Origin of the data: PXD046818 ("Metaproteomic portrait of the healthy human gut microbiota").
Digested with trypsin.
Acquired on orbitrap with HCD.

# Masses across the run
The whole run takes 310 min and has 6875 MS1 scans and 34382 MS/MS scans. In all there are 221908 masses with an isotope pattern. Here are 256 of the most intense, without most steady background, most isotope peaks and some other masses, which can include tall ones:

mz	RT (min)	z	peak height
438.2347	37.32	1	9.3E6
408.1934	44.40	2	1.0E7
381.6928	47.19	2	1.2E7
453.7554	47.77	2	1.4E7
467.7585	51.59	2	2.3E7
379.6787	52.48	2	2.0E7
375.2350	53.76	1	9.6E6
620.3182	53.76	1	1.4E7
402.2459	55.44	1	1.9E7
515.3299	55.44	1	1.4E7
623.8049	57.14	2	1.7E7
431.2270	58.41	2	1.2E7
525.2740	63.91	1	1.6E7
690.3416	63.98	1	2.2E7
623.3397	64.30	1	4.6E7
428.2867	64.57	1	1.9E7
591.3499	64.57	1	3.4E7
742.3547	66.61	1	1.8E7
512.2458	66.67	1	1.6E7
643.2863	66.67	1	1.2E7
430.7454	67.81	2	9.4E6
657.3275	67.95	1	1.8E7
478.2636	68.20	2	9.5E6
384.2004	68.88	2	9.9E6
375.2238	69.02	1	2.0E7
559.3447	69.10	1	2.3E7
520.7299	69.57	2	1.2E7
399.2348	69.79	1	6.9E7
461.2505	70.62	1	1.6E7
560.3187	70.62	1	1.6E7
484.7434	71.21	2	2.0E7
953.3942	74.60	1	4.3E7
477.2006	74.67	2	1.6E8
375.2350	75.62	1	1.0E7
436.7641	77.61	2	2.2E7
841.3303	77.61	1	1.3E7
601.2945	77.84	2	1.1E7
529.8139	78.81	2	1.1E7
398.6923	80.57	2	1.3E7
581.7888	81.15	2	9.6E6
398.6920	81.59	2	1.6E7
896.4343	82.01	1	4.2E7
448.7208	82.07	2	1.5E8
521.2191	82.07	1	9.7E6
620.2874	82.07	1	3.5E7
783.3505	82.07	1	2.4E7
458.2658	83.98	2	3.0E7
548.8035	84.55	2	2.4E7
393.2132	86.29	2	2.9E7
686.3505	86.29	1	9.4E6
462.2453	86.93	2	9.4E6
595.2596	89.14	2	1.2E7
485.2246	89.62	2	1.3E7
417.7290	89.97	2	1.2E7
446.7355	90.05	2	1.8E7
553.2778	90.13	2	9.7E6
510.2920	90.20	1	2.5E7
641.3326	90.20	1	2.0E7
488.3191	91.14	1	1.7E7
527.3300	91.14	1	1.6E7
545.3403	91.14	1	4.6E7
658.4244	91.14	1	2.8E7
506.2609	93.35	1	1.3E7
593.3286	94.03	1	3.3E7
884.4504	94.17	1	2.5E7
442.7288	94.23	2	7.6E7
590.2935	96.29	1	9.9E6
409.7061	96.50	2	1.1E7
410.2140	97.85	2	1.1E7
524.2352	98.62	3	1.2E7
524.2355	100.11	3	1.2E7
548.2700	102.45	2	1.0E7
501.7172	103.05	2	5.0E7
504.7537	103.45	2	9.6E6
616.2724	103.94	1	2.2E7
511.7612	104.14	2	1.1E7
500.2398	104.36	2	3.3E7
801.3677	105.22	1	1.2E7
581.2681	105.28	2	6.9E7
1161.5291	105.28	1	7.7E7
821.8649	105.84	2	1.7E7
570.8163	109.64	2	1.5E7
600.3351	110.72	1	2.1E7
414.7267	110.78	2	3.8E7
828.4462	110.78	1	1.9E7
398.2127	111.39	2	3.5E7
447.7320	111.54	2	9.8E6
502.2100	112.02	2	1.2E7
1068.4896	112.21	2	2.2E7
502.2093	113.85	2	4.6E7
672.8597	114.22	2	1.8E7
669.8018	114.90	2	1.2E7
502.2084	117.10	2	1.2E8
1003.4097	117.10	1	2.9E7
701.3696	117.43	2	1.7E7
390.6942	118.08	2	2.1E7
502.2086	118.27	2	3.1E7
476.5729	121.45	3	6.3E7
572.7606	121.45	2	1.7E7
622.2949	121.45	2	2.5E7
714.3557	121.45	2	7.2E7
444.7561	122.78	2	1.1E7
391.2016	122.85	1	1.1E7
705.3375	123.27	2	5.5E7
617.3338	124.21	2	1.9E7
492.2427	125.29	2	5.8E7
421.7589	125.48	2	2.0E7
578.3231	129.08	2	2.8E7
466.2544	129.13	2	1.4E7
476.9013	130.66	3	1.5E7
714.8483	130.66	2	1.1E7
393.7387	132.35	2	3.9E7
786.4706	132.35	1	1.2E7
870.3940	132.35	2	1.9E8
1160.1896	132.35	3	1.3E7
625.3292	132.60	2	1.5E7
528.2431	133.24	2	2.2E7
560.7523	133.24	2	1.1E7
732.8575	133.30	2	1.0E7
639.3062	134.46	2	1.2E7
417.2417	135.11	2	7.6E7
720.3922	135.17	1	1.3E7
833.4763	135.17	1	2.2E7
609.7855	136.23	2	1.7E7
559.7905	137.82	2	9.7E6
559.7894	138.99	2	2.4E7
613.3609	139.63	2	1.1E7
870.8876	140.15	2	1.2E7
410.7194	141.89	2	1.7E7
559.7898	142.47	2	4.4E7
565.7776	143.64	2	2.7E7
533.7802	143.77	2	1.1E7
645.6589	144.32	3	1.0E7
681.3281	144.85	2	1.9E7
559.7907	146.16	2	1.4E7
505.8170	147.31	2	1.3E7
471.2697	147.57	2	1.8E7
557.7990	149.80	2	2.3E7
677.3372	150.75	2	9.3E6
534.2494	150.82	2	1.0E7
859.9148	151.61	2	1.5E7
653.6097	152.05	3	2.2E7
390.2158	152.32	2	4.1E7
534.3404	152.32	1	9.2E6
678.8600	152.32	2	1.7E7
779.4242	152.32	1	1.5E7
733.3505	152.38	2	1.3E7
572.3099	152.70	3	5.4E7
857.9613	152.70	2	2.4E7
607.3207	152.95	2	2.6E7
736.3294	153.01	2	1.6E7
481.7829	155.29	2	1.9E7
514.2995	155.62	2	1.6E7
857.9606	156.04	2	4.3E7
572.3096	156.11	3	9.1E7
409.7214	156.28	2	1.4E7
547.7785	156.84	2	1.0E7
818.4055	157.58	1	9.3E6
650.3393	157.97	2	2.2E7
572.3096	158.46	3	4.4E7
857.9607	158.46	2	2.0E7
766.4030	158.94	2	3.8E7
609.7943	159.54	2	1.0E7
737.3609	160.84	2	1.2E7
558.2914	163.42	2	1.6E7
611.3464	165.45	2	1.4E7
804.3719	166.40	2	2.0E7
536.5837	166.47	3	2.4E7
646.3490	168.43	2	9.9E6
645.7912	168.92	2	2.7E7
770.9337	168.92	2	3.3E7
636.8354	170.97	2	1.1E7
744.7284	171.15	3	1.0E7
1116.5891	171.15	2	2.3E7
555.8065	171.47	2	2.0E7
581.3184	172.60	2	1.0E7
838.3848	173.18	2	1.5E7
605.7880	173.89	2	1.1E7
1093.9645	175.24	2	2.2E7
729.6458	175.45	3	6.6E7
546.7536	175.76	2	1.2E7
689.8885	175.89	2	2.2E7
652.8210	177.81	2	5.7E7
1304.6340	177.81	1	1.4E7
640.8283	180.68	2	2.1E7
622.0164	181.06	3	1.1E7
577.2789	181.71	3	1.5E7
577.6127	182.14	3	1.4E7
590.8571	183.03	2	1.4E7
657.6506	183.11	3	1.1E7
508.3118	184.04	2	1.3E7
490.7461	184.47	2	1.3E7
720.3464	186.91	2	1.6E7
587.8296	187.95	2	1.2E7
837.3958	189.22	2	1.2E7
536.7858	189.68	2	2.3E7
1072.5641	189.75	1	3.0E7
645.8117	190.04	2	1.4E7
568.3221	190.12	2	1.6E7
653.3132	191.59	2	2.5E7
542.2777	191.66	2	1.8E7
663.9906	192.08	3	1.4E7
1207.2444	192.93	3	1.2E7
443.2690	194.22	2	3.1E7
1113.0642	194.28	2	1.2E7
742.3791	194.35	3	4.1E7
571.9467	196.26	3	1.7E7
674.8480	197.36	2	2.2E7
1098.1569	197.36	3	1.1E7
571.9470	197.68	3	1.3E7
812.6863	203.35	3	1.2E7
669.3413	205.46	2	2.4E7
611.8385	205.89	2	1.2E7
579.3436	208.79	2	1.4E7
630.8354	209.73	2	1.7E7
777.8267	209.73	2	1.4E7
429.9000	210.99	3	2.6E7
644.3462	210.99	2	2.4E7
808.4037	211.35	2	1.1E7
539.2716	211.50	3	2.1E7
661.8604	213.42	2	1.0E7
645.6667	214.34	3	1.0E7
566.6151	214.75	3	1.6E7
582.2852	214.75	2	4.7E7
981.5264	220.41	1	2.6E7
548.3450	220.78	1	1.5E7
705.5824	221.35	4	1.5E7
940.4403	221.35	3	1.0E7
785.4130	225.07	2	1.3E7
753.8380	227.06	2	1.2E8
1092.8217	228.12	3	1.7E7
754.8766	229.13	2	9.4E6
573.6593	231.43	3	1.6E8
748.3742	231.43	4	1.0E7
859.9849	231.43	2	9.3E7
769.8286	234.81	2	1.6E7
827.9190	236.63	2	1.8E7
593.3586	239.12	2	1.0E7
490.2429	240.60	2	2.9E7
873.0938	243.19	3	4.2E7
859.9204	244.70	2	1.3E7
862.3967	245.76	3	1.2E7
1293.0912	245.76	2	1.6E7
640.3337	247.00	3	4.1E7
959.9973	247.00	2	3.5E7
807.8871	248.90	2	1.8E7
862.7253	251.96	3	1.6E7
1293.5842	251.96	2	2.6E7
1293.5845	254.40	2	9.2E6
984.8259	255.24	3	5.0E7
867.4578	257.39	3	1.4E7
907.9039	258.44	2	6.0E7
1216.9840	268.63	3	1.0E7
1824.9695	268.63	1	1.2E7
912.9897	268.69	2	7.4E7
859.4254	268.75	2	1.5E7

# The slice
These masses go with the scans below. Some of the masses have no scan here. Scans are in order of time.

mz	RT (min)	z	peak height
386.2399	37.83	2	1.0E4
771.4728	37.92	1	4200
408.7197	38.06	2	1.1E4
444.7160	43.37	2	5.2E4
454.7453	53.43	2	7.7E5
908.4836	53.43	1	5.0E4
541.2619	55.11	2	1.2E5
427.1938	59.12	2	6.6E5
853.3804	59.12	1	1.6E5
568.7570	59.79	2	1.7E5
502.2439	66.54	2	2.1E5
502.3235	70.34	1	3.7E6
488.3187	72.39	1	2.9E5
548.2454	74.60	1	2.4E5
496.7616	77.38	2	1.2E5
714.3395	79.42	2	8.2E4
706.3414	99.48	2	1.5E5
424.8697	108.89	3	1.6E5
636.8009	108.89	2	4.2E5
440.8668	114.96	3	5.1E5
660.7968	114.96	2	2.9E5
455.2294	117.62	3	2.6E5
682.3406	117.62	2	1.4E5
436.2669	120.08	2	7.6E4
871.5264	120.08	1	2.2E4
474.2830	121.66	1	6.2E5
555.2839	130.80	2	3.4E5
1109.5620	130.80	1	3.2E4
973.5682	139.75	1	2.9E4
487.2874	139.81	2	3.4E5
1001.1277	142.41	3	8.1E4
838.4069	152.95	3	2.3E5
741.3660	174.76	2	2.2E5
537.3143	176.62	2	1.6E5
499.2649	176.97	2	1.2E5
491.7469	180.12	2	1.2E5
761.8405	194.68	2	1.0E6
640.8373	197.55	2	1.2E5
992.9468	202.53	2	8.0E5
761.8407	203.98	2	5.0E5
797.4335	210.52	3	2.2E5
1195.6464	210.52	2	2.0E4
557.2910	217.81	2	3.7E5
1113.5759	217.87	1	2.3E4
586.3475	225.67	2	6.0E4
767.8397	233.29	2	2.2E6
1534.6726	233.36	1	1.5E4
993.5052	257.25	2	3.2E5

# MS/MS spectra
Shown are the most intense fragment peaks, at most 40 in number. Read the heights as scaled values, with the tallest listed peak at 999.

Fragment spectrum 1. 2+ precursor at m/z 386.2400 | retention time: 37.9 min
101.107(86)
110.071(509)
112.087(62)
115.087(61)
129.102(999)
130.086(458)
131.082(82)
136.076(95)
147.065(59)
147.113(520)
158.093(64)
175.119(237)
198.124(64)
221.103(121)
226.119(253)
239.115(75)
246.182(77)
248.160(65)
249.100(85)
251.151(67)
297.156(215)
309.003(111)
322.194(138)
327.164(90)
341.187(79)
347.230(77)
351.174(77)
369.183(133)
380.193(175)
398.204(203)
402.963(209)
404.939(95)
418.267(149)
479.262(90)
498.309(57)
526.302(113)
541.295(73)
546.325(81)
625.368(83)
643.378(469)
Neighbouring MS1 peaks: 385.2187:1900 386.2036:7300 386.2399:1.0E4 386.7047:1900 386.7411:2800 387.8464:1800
Marked peaks: 101.107 = a1; 129.102 = y1-H2O; 130.086 = y1-NH3; 147.113 = y1; 246.182 = y2; 297.156 = int. PQA; 322.194 = y6++; 347.230 = y3; 398.204 = int. PQAT; 418.267 = y4; 526.302 = b5; 546.325 = y5; 625.368 = b6; 643.378 = y6
What it could be: {"KPQATVK": "99%"}

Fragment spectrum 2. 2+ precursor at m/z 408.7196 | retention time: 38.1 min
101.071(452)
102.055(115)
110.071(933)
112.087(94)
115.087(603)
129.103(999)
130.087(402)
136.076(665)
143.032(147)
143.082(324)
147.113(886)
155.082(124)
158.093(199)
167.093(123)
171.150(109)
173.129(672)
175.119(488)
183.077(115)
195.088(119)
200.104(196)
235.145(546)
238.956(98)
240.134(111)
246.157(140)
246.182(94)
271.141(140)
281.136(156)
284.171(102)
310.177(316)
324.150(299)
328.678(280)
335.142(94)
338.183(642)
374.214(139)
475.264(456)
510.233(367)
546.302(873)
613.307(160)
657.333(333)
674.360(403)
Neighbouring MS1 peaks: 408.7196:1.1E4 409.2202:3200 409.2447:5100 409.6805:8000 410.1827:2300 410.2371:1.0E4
Marked peaks: 101.071 = immonium Q; 112.087 = immonium R-NH3; 115.087 = a2; 143.082 = b2; 158.093 = y1-NH3; 175.119 = y1; 246.157 = y2; 271.141 = b3; 328.678 = y6-H2O++; 374.214 = y3; 475.264 = y4; 546.302 = y5; 657.333 = y6-NH3; 674.360 = y6
What it could be: {"AAQATQAR": "99%"}

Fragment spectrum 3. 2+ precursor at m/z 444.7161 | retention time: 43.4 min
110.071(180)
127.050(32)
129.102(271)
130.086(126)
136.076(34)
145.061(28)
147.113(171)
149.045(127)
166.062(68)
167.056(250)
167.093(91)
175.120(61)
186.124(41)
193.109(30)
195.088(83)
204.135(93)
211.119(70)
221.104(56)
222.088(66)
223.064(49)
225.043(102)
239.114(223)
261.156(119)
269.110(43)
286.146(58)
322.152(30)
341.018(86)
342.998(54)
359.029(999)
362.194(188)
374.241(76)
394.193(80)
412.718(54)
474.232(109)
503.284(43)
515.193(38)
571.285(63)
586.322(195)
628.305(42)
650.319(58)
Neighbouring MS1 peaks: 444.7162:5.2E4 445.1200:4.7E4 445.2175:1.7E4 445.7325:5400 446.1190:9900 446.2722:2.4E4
Marked peaks: 110.071 = immonium H; 129.102 = y1-H2O; 130.086 = y1-NH3; 147.113 = y1; 186.124 = y2-H2O; 204.135 = y2; 211.119 = a2; 221.104 = b2-H2O; 239.114 = b2; 261.156 = y3; 322.152 = b3-CH4SO; 362.194 = y7-CH4SO++; 374.241 = y4; 394.193 = y7++; 412.718 = precursor-CH4SO++; 503.284 = y5; 515.193 = b4; 586.322 = y6-CH4SO; 650.319 = y6
What it could be: {"THM(ox)ELGGK": "99%"}

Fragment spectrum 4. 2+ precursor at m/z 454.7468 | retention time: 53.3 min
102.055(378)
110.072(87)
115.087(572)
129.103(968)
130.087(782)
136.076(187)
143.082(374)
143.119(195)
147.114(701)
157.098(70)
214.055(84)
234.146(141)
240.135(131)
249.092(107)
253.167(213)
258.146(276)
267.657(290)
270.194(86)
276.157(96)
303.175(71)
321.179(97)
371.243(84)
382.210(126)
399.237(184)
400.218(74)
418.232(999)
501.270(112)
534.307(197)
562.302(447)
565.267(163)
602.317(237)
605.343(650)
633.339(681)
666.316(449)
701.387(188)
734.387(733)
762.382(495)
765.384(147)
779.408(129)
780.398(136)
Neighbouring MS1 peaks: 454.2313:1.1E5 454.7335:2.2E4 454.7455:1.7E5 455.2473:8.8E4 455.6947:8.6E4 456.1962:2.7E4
Marked peaks: 102.055 = immonium E; 129.103 = y1-H2O; 130.087 = y1-NH3; 136.076 = immonium Y; 147.114 = y1; 253.167 = b2-NH3; 258.146 = y2-H2O; 270.194 = b2; 276.157 = y2; 371.243 = a3; 382.210 = b3-NH3; 399.237 = b3; 534.307 = a4; 562.302 = b4; 605.343 = a5; 633.339 = b5; 734.387 = a6; 762.382 = b6
What it could be: {"IREYAEK": "99%"}
Likely also present: AAVTM(ox)PSSK, charge 2, m/z 454.23; its peaks: 143.082 = b2; 234.146 = y2; 321.179 = y3; 418.232 = y4; 565.267 = y5; 666.316 = y6; 765.384 = y7

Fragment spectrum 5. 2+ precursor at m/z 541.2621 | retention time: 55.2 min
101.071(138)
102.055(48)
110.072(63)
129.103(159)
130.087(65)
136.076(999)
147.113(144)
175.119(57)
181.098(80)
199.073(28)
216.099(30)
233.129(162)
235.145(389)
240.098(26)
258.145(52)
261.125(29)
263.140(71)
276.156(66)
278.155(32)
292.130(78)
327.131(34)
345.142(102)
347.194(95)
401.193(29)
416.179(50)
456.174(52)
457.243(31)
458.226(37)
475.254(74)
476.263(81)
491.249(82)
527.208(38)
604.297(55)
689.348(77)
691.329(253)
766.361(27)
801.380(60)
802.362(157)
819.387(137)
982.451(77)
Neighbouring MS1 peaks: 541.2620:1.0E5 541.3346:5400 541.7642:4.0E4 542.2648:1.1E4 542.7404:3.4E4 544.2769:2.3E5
Marked peaks: 101.071 = immonium Q; 102.055 = immonium E; 129.103 = y1-H2O; 130.087 = y1-NH3; 136.076 = immonium Y; 147.113 = y1; 216.099 = int. QS; 235.145 = a2; 258.145 = y2-H2O; 263.140 = b2; 276.156 = y2; 292.130 = int. YQ; 327.131 = int. QSE-H2O; 345.142 = int. QSE; 347.194 = y3; 401.193 = y7-H2O++; 416.179 = int. SEQA; 457.243 = y4-H2O; 458.226 = y4-NH3; 475.254 = y4; 604.297 = y5; 691.329 = y6; 801.380 = y7-H2O; 802.362 = y7-NH3; 819.387 = y7; 982.451 = y8
What it could be: {"VYQSEQAEK": "99%"}

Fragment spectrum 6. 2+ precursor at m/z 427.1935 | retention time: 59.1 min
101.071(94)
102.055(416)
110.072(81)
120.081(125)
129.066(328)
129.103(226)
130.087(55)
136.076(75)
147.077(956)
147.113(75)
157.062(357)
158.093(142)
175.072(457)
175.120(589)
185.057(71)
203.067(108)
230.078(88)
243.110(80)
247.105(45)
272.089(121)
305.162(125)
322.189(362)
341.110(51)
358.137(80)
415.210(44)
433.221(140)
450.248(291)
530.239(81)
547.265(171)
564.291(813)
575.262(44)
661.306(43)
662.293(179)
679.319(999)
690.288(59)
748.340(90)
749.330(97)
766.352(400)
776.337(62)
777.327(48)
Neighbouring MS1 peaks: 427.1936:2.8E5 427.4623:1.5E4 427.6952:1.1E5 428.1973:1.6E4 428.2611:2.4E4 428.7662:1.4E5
Marked peaks: 101.071 = immonium Q; 120.081 = immonium F; 147.077 = a2; 157.062 = b2-H2O; 158.093 = y1-NH3; 175.072 = b2; 175.120 = y1; 185.057 = int. SD-H2O; 203.067 = int. SD; 230.078 = int. DN; 243.110 = int. NQ; 272.089 = b3-H2O; 305.162 = y2-NH3; 322.189 = y2; 358.137 = int. DNQ; 433.221 = y3-NH3; 450.248 = y3; 547.265 = y4-NH3; 564.291 = y4; 661.306 = y5-H2O; 662.293 = y5-NH3; 679.319 = y5; 748.340 = y6-H2O; 749.330 = y6-NH3; 766.352 = y6
What it could be: {"SSDNQFR": "99%"}

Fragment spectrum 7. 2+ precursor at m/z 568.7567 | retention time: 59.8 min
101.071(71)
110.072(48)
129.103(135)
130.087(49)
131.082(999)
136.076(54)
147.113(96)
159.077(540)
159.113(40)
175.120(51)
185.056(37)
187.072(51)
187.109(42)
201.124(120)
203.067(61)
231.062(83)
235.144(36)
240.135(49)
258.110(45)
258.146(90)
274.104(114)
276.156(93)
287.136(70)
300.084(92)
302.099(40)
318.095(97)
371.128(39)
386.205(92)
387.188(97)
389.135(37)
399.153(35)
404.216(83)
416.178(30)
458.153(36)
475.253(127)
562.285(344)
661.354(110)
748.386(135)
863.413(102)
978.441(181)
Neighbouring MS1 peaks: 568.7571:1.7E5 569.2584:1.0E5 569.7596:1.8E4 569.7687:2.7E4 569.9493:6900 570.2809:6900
Marked peaks: 101.071 = immonium Q; 129.103 = y1-H2O; 130.087 = y1-NH3; 131.082 = a2; 147.113 = y1; 159.077 = b2; 159.113 = int. SV-CO; 185.056 = int. DS-H2O; 187.072 = int. AD; 187.109 = int. SV; 203.067 = int. DS; 231.062 = int. DD; 258.110 = int. QE; 258.146 = y2-H2O; 274.104 = b3; 276.156 = y2; 287.136 = int. SAQ; 300.084 = int. DDS-H2O; 302.099 = int. ADD; 318.095 = int. DDS; 386.205 = y3-H2O; 387.188 = y3-NH3; 389.135 = b4; 404.216 = y3; 416.178 = int. SAQE; 458.153 = b5-H2O; 475.253 = y4; 562.285 = y5; 661.354 = y6; 748.386 = y7; 863.413 = y8; 978.441 = y9
What it could be: {"SADDSVSAQEK": "99%"}

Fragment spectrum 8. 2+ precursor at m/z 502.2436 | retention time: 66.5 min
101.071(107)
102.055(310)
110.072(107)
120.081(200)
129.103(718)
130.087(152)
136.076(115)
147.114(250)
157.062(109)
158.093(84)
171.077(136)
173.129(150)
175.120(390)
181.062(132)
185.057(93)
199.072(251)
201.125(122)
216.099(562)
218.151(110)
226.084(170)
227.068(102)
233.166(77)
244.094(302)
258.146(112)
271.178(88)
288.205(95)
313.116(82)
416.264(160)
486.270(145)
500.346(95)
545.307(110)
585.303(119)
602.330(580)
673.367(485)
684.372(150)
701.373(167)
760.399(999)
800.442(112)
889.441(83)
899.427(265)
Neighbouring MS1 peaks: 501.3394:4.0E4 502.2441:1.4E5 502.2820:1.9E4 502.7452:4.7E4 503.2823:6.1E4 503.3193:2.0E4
Marked peaks: 101.071 = immonium Q; 102.055 = immonium E; 158.093 = y1-NH3; 175.120 = y1; 216.099 = a2; 226.084 = b2-H2O; 227.068 = b2-NH3; 244.094 = b2; 271.178 = y2-NH3; 288.205 = y2; 313.116 = b3-H2O; 416.264 = y3; 545.307 = y4; 585.303 = y5-NH3; 602.330 = y5; 673.367 = y6; 760.399 = y7; 889.441 = y8
What it could be: {"NESAGEQLR": "99%"}

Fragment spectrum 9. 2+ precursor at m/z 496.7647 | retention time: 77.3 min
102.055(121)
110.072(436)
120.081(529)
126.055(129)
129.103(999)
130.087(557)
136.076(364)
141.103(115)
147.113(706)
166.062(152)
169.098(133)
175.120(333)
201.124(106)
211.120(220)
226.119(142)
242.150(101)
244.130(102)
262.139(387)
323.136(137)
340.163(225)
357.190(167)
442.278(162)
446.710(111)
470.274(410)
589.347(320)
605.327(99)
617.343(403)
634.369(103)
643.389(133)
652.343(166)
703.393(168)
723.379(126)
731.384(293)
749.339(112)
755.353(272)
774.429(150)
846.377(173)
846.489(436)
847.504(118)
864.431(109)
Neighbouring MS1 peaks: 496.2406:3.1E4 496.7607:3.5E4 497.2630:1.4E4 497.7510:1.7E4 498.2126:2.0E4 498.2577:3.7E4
Marked peaks: 102.055 = immonium E; 120.081 = immonium F; 129.103 = y1-H2O; 130.087 = y1-NH3; 147.113 = y1; 211.120 = b2-NH3; 244.130 = y2-H2O; 262.139 = y2; 340.163 = b3-NH3; 357.190 = b3; 442.278 = a4; 470.274 = b4; 589.347 = a5; 617.343 = b5; 703.393 = a6; 731.384 = b6
What it could be: {"ARELFNDK": "99%"}

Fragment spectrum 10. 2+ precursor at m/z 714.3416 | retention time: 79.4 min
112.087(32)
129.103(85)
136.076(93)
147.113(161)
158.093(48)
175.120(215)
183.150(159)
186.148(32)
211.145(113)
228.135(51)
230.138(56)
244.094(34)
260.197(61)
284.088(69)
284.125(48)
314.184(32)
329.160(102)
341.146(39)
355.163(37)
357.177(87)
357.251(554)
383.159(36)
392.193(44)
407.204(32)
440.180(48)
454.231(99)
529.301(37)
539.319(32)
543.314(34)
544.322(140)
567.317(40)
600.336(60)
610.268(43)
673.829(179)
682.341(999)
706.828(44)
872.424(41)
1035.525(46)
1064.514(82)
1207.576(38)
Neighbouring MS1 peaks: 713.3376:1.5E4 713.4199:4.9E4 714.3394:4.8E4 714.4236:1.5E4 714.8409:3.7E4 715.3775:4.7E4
Marked peaks: 112.087 = immonium R-NH3; 136.076 = immonium Y; 158.093 = y1-NH3; 175.120 = y1; 329.160 = b3; 392.193 = y3-NH3; 610.268 = y5-NH3; 682.341 = precursor-CH4SO++; 872.424 = b9; 1035.525 = y10-CH4SO; 1207.576 = y12-CH4SO
What it could be: {"RGDIGNTSAM(ox)YAR": "90%"}

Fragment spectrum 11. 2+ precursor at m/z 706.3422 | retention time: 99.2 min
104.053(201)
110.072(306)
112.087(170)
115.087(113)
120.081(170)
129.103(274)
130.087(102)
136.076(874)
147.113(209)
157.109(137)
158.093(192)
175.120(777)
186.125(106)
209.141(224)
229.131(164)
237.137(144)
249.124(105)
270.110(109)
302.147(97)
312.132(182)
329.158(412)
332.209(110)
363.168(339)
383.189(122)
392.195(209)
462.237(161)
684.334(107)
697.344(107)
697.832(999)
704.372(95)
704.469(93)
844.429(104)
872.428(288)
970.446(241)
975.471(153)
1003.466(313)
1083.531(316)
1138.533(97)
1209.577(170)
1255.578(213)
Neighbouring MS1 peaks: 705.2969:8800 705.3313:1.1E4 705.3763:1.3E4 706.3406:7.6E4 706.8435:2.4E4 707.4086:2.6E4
Compared with scan 10, the neutral mass is about 16.00 Da lighter. Recurring here: scan 10's b3, b9 and y1.
Marked peaks: 104.053 = immonium M; 112.087 = immonium R-NH3; 136.076 = immonium Y; 157.109 = y1-H2O; 158.093 = y1-NH3; 175.120 = y1; 229.131 = y2-NH3; 312.132 = b3-NH3; 329.158 = b3; 392.195 = y3-NH3; 697.344 = precursor-H2O++; 697.832 = precursor-NH3++; 844.429 = a9; 872.428 = b9; 970.446 = y9; 975.471 = a10; 1003.466 = b10; 1083.531 = y10; 1255.578 = y12
What it could be: {"RGDIGNTSAMYAR": "99%"}

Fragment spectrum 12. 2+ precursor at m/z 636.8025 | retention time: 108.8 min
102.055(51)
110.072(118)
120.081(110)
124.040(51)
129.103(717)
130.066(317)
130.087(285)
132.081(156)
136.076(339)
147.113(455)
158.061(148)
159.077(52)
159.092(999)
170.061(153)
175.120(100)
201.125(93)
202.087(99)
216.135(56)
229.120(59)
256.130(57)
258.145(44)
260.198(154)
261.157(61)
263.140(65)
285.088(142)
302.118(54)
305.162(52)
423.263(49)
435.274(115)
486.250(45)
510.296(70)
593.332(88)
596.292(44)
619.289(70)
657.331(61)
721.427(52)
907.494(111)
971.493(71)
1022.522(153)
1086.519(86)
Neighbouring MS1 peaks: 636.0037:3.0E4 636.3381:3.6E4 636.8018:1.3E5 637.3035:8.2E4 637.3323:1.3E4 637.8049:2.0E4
Marked peaks: 102.055 = immonium E; 129.103 = y1-H2O; 130.087 = y1-NH3; 136.076 = immonium Y; 147.113 = y1; 159.092 = immonium W; 258.145 = int. EK; 260.198 = y2; 285.088 = b2-NH3; 302.118 = b2; 423.263 = y3; 486.250 = y8++; 510.296 = y4; 593.332 = y5-CH4SO; 657.331 = y5; 721.427 = y6-CH4SO; 907.494 = y8-CH4SO; 971.493 = y8; 1022.522 = y9-CH4SO; 1086.519 = y9
What it could be: {"WN(deam)GEKM(ox)SYLK": "99%"}

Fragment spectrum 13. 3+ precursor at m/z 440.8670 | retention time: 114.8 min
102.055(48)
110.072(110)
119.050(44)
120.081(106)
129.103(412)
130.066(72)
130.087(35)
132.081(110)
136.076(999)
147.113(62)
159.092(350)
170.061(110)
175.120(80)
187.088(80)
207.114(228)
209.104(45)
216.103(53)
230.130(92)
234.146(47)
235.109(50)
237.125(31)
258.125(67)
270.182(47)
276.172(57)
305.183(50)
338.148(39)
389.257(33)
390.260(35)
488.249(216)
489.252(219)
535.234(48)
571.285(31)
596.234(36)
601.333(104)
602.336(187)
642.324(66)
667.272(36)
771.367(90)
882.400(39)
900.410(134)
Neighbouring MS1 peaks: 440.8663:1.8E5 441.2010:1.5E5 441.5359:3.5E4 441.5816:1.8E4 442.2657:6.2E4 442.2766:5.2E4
Marked peaks: 102.055 = immonium E; 110.072 = immonium H; 129.103 = y1-H2O; 130.087 = y1-NH3; 136.076 = immonium Y; 147.113 = y1; 159.092 = immonium W; 207.114 = a2; 209.104 = int. HA; 230.130 = int. AW-CO; 234.146 = y2; 235.109 = b2; 258.125 = int. AW; 305.183 = y3; 338.148 = int. AEH; 535.234 = y9-NH3++; 571.285 = y5; 642.324 = y6; 771.367 = y7; 882.400 = y8-H2O; 900.410 = y8
What it could be: {"YAWEEAEHASK": "99%"}

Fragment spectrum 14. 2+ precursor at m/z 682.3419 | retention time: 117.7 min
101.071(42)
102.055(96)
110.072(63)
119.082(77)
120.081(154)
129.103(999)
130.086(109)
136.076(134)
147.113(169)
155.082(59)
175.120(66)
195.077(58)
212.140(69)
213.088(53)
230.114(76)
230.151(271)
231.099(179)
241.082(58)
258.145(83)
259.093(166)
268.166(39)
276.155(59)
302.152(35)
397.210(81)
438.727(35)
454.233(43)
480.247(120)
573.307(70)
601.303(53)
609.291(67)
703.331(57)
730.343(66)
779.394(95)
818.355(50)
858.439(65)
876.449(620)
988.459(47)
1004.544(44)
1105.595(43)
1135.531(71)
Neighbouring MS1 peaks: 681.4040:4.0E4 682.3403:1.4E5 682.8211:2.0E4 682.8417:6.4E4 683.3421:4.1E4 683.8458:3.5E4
Marked peaks: 102.055 = a1; 120.081 = immonium F; 129.103 = y1-H2O; 130.086 = y1-NH3; 147.113 = y1; 155.082 = int. PG; 212.140 = int. TK-H2O; 230.151 = int. TK; 231.099 = a2; 241.082 = b2-H2O; 258.145 = y2-H2O; 259.093 = b2; 268.166 = int. PGL; 276.155 = y2; 397.210 = int. PGLE; 438.727 = y8++; 454.233 = int. PGLEG; 480.247 = y4; 601.303 = int. PGLEGF; 609.291 = y5; 779.394 = y7; 858.439 = y8-H2O; 876.449 = y8; 1004.544 = y9; 1105.595 = y10
What it could be: {"EETKPGLEGFEK": "99%"}

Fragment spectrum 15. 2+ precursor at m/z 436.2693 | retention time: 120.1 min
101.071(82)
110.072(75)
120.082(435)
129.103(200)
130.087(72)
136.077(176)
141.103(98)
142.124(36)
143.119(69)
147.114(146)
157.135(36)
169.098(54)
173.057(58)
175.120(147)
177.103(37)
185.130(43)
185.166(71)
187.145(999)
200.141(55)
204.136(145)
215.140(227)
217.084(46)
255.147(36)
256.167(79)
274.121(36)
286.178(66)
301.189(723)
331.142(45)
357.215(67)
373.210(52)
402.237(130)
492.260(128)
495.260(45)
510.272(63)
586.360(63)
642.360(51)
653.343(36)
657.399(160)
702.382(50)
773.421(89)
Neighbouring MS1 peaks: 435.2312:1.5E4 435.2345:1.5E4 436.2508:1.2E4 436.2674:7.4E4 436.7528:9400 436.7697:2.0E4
Marked peaks: 129.103 = y1-H2O; 130.087 = y1-NH3; 147.114 = y1; 157.135 = int. LA-CO; 185.130 = int. LA; 187.145 = a2; 204.136 = y2; 215.140 = b2; 256.167 = int. LAA; 286.178 = b3; 301.189 = y3; 357.215 = b4; 402.237 = y4; 586.360 = y6; 657.399 = y7
What it could be: {"TLAALTPGK": "99%"}

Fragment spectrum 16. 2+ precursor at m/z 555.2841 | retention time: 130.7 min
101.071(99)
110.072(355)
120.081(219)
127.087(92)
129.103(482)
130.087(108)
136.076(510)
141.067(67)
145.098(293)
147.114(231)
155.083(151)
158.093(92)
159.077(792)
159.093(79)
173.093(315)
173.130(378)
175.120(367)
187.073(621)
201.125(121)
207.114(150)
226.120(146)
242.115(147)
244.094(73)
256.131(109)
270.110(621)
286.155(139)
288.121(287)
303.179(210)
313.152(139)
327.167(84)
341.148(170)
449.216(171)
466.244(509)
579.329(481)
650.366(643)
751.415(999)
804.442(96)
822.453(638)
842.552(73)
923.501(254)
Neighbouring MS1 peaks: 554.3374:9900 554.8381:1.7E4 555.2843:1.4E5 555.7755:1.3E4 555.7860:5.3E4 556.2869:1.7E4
Marked peaks: 136.076 = immonium Y; 145.098 = int. AT-CO; 155.083 = int. AT-H2O; 158.093 = y1-NH3; 159.077 = a2; 173.093 = int. AT; 175.120 = y1; 187.073 = b2; 270.110 = b3-H2O; 286.155 = y3-NH3; 288.121 = b3; 303.179 = y3; 341.148 = b4-H2O; 449.216 = y4-NH3; 466.244 = y4; 579.329 = y5; 650.366 = y6; 751.415 = y7; 804.442 = y8-H2O; 822.453 = y8; 923.501 = y9
What it could be: {"DATATAIYGAR": "95%"}

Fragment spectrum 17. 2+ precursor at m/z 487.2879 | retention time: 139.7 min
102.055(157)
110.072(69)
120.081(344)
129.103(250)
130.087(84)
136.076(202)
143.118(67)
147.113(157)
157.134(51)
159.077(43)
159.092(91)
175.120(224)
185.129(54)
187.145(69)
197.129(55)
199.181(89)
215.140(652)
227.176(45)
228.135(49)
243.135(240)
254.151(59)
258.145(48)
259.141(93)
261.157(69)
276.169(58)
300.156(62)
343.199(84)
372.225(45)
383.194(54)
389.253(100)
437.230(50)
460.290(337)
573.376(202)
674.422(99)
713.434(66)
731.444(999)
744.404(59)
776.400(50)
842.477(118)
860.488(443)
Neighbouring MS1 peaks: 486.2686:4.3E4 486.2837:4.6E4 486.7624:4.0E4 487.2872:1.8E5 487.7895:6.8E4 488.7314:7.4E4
Marked peaks: 102.055 = immonium E; 157.134 = int. IA-CO; 159.077 = int. GT; 175.120 = y1; 185.129 = int. IA; 215.140 = a2; 243.135 = b2; 259.141 = y2-NH3; 276.169 = y2; 300.156 = b3; 343.199 = int. GTIA; 372.225 = y3-NH3; 383.194 = b4-H2O; 389.253 = y3; 460.290 = y4; 573.376 = y5; 674.422 = y6; 713.434 = y7-H2O; 731.444 = y7; 842.477 = y8-H2O; 860.488 = y8
What it could be: {"LEGTIALTR": "99%"}

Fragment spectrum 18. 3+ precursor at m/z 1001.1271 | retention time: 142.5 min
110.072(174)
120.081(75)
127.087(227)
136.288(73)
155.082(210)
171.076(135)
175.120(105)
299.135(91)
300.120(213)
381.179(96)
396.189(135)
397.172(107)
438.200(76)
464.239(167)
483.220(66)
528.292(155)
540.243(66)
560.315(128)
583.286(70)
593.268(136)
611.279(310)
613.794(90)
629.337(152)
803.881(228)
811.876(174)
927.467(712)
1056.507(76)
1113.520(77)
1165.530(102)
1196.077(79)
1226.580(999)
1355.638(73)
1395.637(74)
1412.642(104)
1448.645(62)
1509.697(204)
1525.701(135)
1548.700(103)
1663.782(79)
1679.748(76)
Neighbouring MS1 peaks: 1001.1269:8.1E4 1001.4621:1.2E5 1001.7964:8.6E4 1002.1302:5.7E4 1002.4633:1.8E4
Marked peaks: 120.081 = immonium F; 127.087 = a2; 155.082 = b2; 171.076 = int. P(ox)G; 175.120 = y1; 299.135 = int. P(ox)GQ; 300.120 = int. GEP(ox); 381.179 = int. PPGE; 396.189 = b5; 397.172 = int. PGEP(ox); 464.239 = y10++; 483.220 = b6; 528.292 = y6; 540.243 = b7; 583.286 = a8; 593.268 = b8-H2O; 611.279 = b8; 613.794 = y13++; 629.337 = y7; 803.881 = y17++; 927.467 = y10; 1056.507 = y11; 1113.520 = y12; 1226.580 = y13; 1355.638 = y14; 1395.637 = b16; 1412.642 = y15; 1509.697 = y16; 1663.782 = y18
What it could be: {"GPP(ox)GASGAP(ox)GPQGFQGPPGEP(ox)GEP(ox)GQTGPAGAR": "65%", "none of these": "35%"}

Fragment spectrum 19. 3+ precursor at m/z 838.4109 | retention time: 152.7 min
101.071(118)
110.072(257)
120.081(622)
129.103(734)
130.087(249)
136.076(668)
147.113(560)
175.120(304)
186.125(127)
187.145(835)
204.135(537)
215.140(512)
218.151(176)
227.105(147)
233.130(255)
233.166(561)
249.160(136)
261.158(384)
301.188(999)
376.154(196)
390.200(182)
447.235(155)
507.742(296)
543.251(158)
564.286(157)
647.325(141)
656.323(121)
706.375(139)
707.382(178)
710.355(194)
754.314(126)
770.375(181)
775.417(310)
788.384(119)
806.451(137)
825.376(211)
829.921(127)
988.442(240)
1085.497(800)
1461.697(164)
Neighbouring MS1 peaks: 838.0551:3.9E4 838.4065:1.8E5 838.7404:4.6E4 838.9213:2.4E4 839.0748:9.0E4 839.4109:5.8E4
Marked peaks: 101.071 = immonium Q; 110.072 = immonium H; 120.081 = immonium F; 129.103 = y1-H2O; 130.087 = y1-NH3; 136.076 = immonium Y; 147.113 = y1; 187.145 = int. IT-CO; 215.140 = int. IT; 218.151 = y2; 227.105 = int. PE; 233.166 = a2; 261.158 = b2; 376.154 = int. IM(ox)D; 507.742 = b8++; 543.251 = y9++; 564.286 = b9++; 656.323 = b11-H2O++; 710.355 = y6; 770.375 = b6-H2O; 788.384 = b6; 825.376 = y7; 988.442 = y8; 1085.497 = y9
What it could be: {"FIM(ox)DKHPEITTVPYDSYQNAK": "99%"}

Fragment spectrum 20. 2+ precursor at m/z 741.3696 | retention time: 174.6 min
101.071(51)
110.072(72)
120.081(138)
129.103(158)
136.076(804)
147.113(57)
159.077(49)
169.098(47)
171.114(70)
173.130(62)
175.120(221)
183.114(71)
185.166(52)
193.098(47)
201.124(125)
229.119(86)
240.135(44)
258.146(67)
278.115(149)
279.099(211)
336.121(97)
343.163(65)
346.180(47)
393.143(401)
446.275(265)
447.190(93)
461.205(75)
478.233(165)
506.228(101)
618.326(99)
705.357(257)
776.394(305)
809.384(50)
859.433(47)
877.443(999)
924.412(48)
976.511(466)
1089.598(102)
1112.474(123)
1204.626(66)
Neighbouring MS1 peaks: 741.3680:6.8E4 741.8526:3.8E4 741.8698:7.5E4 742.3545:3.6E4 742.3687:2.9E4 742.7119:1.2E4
Marked peaks: 136.076 = immonium Y; 159.077 = int. AS; 173.130 = int. VT-CO; 175.120 = y1; 183.114 = int. VT-H2O; 201.124 = int. VT; 229.119 = int. DL; 278.115 = b3; 279.099 = int. YD; 336.121 = int. GYD; 393.143 = b4; 446.275 = y4; 478.233 = a5; 506.228 = b5; 618.326 = y6; 705.357 = y7; 776.394 = y8; 859.433 = y9-H2O; 877.443 = y9; 976.511 = y10; 1089.598 = y11; 1204.626 = y12
What it could be: {"GGYDLVTASGDASLR": "99%"}

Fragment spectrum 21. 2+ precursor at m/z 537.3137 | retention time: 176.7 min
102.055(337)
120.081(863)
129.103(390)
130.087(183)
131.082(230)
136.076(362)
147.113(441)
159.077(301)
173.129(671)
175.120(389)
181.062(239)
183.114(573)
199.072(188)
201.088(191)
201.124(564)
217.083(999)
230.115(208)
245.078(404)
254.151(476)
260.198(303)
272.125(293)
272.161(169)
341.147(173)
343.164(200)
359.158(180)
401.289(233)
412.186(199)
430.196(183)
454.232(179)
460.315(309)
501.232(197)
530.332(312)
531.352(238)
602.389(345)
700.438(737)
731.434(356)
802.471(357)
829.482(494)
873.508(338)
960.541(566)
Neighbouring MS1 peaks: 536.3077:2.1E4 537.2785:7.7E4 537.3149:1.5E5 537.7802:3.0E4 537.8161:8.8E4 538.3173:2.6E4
Marked peaks: 102.055 = immonium E; 129.103 = y1-H2O; 130.087 = y1-NH3; 131.082 = int. SA-CO; 147.113 = y1; 159.077 = int. SA; 173.129 = a2; 183.114 = b2-H2O; 201.088 = int. AE; 201.124 = b2; 230.115 = int. SAA; 254.151 = b3-H2O; 260.198 = y2; 272.125 = int. AAE; 272.161 = b3; 343.164 = int. AAEA; 359.158 = int. SAAE; 454.232 = b5-H2O; 460.315 = y4; 531.352 = y5; 602.389 = y6; 731.434 = y7; 802.471 = y8; 873.508 = y9; 960.541 = y10
What it could be: {"ISAAEAASLIK": "99%"}

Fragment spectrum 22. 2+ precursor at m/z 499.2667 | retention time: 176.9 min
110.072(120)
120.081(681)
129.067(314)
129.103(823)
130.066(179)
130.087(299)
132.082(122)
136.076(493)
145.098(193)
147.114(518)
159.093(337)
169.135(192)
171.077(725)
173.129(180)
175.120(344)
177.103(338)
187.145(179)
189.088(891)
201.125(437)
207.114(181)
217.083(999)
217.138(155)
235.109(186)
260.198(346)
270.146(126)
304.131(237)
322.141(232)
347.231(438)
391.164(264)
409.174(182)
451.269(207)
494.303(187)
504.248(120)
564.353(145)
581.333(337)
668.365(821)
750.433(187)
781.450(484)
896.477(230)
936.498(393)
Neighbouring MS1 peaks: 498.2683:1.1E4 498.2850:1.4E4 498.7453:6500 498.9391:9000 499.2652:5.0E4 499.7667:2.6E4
Marked peaks: 120.081 = immonium F; 129.103 = y1-H2O; 130.087 = y1-NH3; 147.114 = y1; 173.129 = int. LS-CO; 189.088 = a2; 201.125 = int. LS; 207.114 = int. SF-CO; 217.083 = b2; 235.109 = int. SF; 260.198 = y2; 304.131 = int. SSF-H2O; 322.141 = int. SSF; 347.231 = y3; 409.174 = int. SSFS; 494.303 = y4; 581.333 = y5; 668.365 = y6; 781.450 = y7; 896.477 = y8
What it could be: {"TDLSSFSLK": "99%"}
Likely also present: LTTDKGEWLLYR, charge 3, m/z 498.94; its peaks: 175.120 = y1; 451.269 = y3; 564.353 = y4; 750.433 = y5; 936.498 = y7

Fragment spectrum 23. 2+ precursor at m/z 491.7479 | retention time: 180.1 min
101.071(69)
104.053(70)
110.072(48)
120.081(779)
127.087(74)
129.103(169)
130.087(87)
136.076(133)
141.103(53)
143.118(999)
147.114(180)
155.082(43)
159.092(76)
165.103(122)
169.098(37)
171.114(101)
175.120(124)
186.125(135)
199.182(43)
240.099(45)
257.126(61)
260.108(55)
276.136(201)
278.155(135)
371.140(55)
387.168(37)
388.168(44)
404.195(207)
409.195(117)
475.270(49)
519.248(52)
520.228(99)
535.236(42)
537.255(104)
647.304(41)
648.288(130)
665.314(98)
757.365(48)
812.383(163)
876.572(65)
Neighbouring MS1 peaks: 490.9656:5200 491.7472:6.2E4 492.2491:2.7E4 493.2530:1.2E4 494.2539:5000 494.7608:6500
Marked peaks: 101.071 = immonium Q; 104.053 = immonium M; 120.081 = immonium F; 129.103 = y1-H2O; 130.087 = y1-NH3; 143.118 = a2; 147.114 = y1; 171.114 = b2; 257.126 = int. QQ; 260.108 = int. QM; 276.136 = int. FQ; 278.155 = y2; 388.168 = int. QQM; 404.195 = int. FQQ; 409.195 = y3; 519.248 = y4-H2O; 520.228 = y4-NH3; 535.236 = int. FQQM; 537.255 = y4; 648.288 = y5-NH3; 665.314 = y5; 812.383 = y6
What it could be: {"GIFQQMMK": "99%"}

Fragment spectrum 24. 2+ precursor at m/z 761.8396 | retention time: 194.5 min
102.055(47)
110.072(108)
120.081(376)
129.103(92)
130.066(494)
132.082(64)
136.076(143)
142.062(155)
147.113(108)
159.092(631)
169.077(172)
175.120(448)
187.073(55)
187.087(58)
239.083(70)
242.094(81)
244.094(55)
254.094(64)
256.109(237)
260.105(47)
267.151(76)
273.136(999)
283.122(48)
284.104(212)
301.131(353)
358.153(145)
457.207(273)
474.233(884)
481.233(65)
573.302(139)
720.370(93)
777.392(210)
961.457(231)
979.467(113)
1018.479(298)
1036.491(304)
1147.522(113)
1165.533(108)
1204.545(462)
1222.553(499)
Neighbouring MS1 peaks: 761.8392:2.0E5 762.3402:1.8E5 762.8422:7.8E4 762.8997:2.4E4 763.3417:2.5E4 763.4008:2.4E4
Marked peaks: 102.055 = immonium E; 120.081 = immonium F; 159.092 = immonium W; 175.120 = y1; 187.073 = int. GE; 244.094 = int. GEG; 260.105 = int. GW(ox); 273.136 = a2; 283.122 = b2-H2O; 284.104 = b2-NH3; 301.131 = b2; 358.153 = b3; 457.207 = y4-NH3; 474.233 = y4; 481.233 = y8-H2O++; 573.302 = y5; 720.370 = y6; 777.392 = y7; 961.457 = y8-H2O; 979.467 = y8; 1018.479 = y9-H2O; 1036.491 = y9; 1147.522 = y10-H2O; 1165.533 = y10; 1204.545 = y11-H2O; 1222.553 = y11
What it could be: {"NWGEGW(ox)GFVPSDR": "90%"}

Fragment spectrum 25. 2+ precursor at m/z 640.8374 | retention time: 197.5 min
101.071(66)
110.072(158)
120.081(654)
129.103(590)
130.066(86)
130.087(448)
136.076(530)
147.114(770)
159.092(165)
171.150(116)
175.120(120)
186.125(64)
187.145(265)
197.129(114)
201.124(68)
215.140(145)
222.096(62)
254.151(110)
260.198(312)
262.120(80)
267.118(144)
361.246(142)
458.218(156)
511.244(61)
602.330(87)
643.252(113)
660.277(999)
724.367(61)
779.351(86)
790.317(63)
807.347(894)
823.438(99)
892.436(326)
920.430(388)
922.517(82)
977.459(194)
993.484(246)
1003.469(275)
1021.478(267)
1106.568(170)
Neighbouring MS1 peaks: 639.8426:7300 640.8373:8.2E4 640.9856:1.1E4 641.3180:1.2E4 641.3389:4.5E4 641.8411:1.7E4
Marked peaks: 120.081 = immonium F; 129.103 = y1-H2O; 130.087 = y1-NH3; 147.114 = y1; 159.092 = immonium W; 187.145 = int. LT-CO; 197.129 = int. LT-H2O; 215.140 = int. LT; 260.198 = y2; 361.246 = y3; 458.218 = b3; 511.244 = b8++; 643.252 = b5-NH3; 660.277 = b5; 779.351 = a6; 790.317 = b6-NH3; 807.347 = b6; 892.436 = a7; 920.430 = b7; 993.484 = a8; 1003.469 = b8-H2O; 1021.478 = b8
What it could be: {"RWDSDFLTLK": "99%"}

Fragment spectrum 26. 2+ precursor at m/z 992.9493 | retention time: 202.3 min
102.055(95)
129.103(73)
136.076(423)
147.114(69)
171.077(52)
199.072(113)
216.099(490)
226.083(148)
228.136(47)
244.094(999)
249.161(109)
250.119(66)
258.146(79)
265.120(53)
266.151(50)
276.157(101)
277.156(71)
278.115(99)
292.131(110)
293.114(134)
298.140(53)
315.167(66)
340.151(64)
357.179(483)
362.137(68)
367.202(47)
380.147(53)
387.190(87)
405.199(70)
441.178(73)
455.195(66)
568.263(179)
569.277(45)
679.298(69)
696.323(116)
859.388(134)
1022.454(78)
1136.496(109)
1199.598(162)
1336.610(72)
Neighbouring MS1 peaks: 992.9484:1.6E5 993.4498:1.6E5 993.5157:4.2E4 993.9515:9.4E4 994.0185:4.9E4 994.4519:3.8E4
Marked peaks: 102.055 = immonium E; 129.103 = y1-H2O; 136.076 = immonium Y; 147.114 = y1; 216.099 = a2; 226.083 = b2-H2O; 228.136 = int. IN; 244.094 = b2; 249.161 = int. LY-CO; 250.119 = int. NY-CO; 258.146 = y2-H2O; 265.120 = int. YE-CO; 276.157 = y2; 277.156 = int. LY; 278.115 = int. NY; 292.131 = int. YQ; 293.114 = int. YE; 315.167 = int. SIN; 340.151 = b3-NH3; 357.179 = b3; 362.137 = int. YES-H2O; 380.147 = int. YES; 387.190 = y3-H2O; 405.199 = y3; 441.178 = int. NYY; 455.195 = int. YYQ; 568.263 = y4; 679.298 = y5-NH3; 696.323 = y5; 859.388 = y6; 1022.454 = y7; 1136.496 = y8; 1336.610 = y10
What it could be: {"NELYESINYYQYEEK": "99%"}

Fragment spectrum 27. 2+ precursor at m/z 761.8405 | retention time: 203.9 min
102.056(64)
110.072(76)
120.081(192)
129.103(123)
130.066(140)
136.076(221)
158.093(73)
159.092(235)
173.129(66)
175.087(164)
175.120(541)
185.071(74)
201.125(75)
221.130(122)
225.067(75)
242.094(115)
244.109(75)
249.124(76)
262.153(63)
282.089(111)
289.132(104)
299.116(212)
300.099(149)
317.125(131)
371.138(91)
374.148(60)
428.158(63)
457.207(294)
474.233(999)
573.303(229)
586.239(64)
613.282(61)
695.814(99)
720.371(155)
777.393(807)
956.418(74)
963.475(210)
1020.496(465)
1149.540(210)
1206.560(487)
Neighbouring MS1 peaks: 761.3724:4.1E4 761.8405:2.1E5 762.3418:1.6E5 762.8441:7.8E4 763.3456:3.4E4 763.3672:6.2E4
Same precursor as scan 24, but 9 min later. A modification may sit on another residue here, which would move the fragments between the two sites. Shared peaks include that scan's y1, y4, y5, y6 and y7.
Marked peaks: 102.056 = immonium E; 120.081 = immonium F; 158.093 = y1-NH3; 159.092 = immonium W; 175.120 = y1; 244.109 = int. GW; 289.132 = a2; 299.116 = b2-H2O; 300.099 = b2-NH3; 317.125 = b2; 374.148 = b3; 457.207 = y4-NH3; 474.233 = y4; 573.303 = y5; 695.814 = y12-H2O++; 720.371 = y6; 777.393 = y7; 963.475 = y8; 1020.496 = y9; 1149.540 = y10; 1206.560 = y11
What it could be: {"NW(ox)GEGWGFVPSDR": "75%", "none of these": "25%"}

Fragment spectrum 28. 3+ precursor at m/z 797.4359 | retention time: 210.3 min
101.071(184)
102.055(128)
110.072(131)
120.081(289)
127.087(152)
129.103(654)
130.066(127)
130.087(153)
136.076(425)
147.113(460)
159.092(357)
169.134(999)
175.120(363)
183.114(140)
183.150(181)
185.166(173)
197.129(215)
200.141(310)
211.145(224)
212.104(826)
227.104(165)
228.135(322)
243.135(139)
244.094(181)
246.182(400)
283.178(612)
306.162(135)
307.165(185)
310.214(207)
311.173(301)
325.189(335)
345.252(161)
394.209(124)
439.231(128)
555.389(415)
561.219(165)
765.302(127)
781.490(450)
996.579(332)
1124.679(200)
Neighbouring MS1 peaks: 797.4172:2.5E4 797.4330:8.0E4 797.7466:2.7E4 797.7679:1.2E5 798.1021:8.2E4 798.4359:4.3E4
Marked peaks: 101.071 = immonium Q; 102.055 = immonium E; 129.103 = y1-H2O; 130.087 = y1-NH3; 147.113 = y1; 212.104 = b3; 246.182 = y2; 283.178 = a4; 310.214 = int. PLV; 311.173 = b4; 325.189 = int. PVQ; 345.252 = y3; 439.231 = b5; 555.389 = y5; 781.490 = y7; 996.579 = y9; 1124.679 = y10
What it could be: {"GGPVQVLEDEELKSQPEPLVVK": "90%"}

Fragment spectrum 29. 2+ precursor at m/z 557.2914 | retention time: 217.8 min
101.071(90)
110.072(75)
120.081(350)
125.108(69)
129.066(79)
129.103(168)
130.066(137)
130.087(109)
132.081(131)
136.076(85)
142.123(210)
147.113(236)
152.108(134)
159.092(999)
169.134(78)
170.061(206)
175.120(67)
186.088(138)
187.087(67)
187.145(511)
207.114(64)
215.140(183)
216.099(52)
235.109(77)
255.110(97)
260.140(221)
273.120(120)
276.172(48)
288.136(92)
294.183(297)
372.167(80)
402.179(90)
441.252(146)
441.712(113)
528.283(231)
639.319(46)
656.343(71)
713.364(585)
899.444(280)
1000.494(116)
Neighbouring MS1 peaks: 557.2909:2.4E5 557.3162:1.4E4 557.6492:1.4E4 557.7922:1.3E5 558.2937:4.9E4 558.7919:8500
Marked peaks: 101.071 = immonium Q; 120.081 = immonium F; 129.103 = y1-H2O; 130.087 = y1-NH3; 147.113 = y1; 159.092 = immonium W; 186.088 = int. GQ; 187.145 = a2; 207.114 = int. SF-CO; 215.140 = b2; 216.099 = int. QS; 235.109 = int. SF; 255.110 = int. GQS-H2O; 260.140 = int. TW-CO; 273.120 = int. GQS; 276.172 = y2-H2O; 288.136 = int. TW; 294.183 = y2; 372.167 = int. WGQ; 441.252 = y3; 441.712 = y7-NH3++; 528.283 = y4; 639.319 = y5-NH3; 656.343 = y5; 713.364 = y6; 899.444 = y7; 1000.494 = y8
What it could be: {"LTWGQSFFK": "99%"}

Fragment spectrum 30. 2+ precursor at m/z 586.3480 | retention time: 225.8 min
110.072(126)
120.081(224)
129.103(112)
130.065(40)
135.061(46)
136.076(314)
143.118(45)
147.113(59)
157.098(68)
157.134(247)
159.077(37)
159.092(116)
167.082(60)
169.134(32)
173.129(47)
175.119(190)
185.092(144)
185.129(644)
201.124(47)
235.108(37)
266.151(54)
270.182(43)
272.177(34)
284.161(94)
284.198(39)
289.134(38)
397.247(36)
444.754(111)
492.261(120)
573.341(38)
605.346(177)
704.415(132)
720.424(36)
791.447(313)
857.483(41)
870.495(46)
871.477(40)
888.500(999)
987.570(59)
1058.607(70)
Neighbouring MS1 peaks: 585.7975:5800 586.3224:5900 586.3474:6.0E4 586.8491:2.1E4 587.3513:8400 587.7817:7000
Marked peaks: 157.098 = int. PS-CO; 157.134 = a2; 167.082 = int. PS-H2O; 173.129 = int. LS-CO; 175.119 = y1; 185.092 = int. PS; 185.129 = b2; 201.124 = int. LS; 266.151 = int. VPS-H2O; 284.161 = int. VPS; 284.198 = b3; 289.134 = y2-NH3; 397.247 = int. PSVL; 444.754 = y8++; 492.261 = y4; 605.346 = y5; 704.415 = y6; 791.447 = y7; 870.495 = y8-H2O; 871.477 = y8-NH3; 888.500 = y8; 987.570 = y9; 1058.607 = y10
What it could be: {"IAVPSVLSVMR": "99%"}

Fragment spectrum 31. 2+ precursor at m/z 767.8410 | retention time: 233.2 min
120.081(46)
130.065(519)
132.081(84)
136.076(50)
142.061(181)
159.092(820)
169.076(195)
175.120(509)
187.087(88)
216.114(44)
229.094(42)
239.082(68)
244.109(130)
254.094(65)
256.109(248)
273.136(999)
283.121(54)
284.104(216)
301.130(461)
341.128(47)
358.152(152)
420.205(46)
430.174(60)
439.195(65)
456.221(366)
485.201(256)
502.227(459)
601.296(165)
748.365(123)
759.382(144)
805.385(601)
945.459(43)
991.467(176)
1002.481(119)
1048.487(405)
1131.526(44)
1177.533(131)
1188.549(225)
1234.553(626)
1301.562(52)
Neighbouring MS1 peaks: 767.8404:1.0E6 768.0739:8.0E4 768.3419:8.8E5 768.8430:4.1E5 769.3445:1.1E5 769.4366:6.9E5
Relative to scan 24, the neutral mass is about 12.00 Da heavier. Shared peaks include scan 24's b2, b3 and y1. Moved by the same mass: that scan's y8 to 991.467, y9 to 1048.487, y10 to 1177.533, y11 to 1234.553.
Marked peaks: 120.081 = immonium F; 159.092 = immonium W; 175.120 = y1; 216.114 = int. WG-CO; 244.109 = int. WG; 273.136 = a2; 283.121 = b2-H2O; 284.104 = b2-NH3; 301.130 = b2; 341.128 = b3-NH3; 358.152 = b3; 430.174 = int. WGEG; 485.201 = y4-NH3; 502.227 = y4; 601.296 = y5; 748.365 = y6; 805.385 = y7; 991.467 = y8; 1048.487 = y9; 1177.533 = y10; 1234.553 = y11
What it could be: {"NWGEGWGFVPS(fo)DR": "85%", "none of these": "15%"}

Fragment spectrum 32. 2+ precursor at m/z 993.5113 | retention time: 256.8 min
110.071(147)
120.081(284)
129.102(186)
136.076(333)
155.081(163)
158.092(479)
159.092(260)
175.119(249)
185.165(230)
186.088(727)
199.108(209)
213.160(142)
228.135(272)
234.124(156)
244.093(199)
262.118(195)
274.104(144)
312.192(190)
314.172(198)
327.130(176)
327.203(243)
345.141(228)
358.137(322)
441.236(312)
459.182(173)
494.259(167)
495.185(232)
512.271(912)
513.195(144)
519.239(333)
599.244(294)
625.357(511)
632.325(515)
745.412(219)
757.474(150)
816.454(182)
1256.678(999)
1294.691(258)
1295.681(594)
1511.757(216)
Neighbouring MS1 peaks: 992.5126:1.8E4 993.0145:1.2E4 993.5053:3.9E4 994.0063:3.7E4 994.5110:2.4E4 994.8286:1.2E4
Marked peaks: 129.102 = y1-H2O; 158.092 = a2; 186.088 = b2; 244.093 = int. AGD; 274.104 = int. GDT; 312.192 = int. IPT; 314.172 = int. IEA; 345.141 = int. AGDT; 358.137 = b4; 441.236 = int. PTIE; 459.182 = b5; 512.271 = int. PTIEA; 513.195 = b6-NH3; 519.239 = y4; 599.244 = b7-H2O; 625.357 = int. PTIEAI; 632.325 = y5; 745.412 = y6; 816.454 = y7; 1256.678 = y11
What it could be: {"NAGDTASIPTIEAILNEEK": "90%"}

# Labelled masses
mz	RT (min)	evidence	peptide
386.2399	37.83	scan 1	KPQATVK
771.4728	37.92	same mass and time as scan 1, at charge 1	KPQATVK
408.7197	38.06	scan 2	AAQATQAR
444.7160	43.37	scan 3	THM(ox)ELGGK
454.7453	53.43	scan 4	IREYAEK
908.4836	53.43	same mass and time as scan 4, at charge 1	IREYAEK
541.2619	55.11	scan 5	VYQSEQAEK
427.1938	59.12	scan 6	SSDNQFR
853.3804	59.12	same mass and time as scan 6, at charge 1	SSDNQFR
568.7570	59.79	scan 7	SADDSVSAQEK
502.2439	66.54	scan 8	NESAGEQLR
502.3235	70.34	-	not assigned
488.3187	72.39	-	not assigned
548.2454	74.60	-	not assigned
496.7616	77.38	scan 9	ARELFNDK
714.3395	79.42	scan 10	RGDIGNTSAM(ox)YAR
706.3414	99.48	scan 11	RGDIGNTSAMYAR
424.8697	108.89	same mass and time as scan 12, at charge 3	WN(deam)GEKM(ox)SYLK
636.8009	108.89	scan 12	WN(deam)GEKM(ox)SYLK
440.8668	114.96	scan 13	YAWEEAEHASK
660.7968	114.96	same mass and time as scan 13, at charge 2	YAWEEAEHASK
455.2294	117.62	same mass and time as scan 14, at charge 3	EETKPGLEGFEK
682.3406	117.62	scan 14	EETKPGLEGFEK
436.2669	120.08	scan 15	TLAALTPGK
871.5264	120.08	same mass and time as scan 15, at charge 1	TLAALTPGK
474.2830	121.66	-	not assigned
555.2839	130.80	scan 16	DATATAIYGAR
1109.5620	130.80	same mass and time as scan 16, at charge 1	DATATAIYGAR
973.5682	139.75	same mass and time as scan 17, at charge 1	LEGTIALTR
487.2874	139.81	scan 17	LEGTIALTR
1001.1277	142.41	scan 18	GPP(ox)GASGAP(ox)GPQGFQGPPGEP(ox)GEP(ox)GQTGPAGAR (uncertain)
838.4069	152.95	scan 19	FIM(ox)DKHPEITTVPYDSYQNAK
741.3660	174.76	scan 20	GGYDLVTASGDASLR
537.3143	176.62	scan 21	ISAAEAASLIK
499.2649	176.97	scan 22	TDLSSFSLK
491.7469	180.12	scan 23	GIFQQMMK
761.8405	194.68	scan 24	NWGEGW(ox)GFVPSDR
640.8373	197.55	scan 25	RWDSDFLTLK
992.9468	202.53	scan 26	NELYESINYYQYEEK
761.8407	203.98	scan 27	NW(ox)GEGWGFVPSDR (uncertain)
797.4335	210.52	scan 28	GGPVQVLEDEELKSQPEPLVVK
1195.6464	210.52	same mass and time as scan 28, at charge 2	GGPVQVLEDEELKSQPEPLVVK
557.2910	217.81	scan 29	LTWGQSFFK
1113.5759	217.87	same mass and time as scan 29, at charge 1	LTWGQSFFK
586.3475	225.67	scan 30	IAVPSVLSVMR
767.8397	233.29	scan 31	NWGEGWGFVPS(fo)DR
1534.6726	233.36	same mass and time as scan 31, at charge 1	NWGEGWGFVPS(fo)DR
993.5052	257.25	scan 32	NAGDTASIPTIEAILNEEK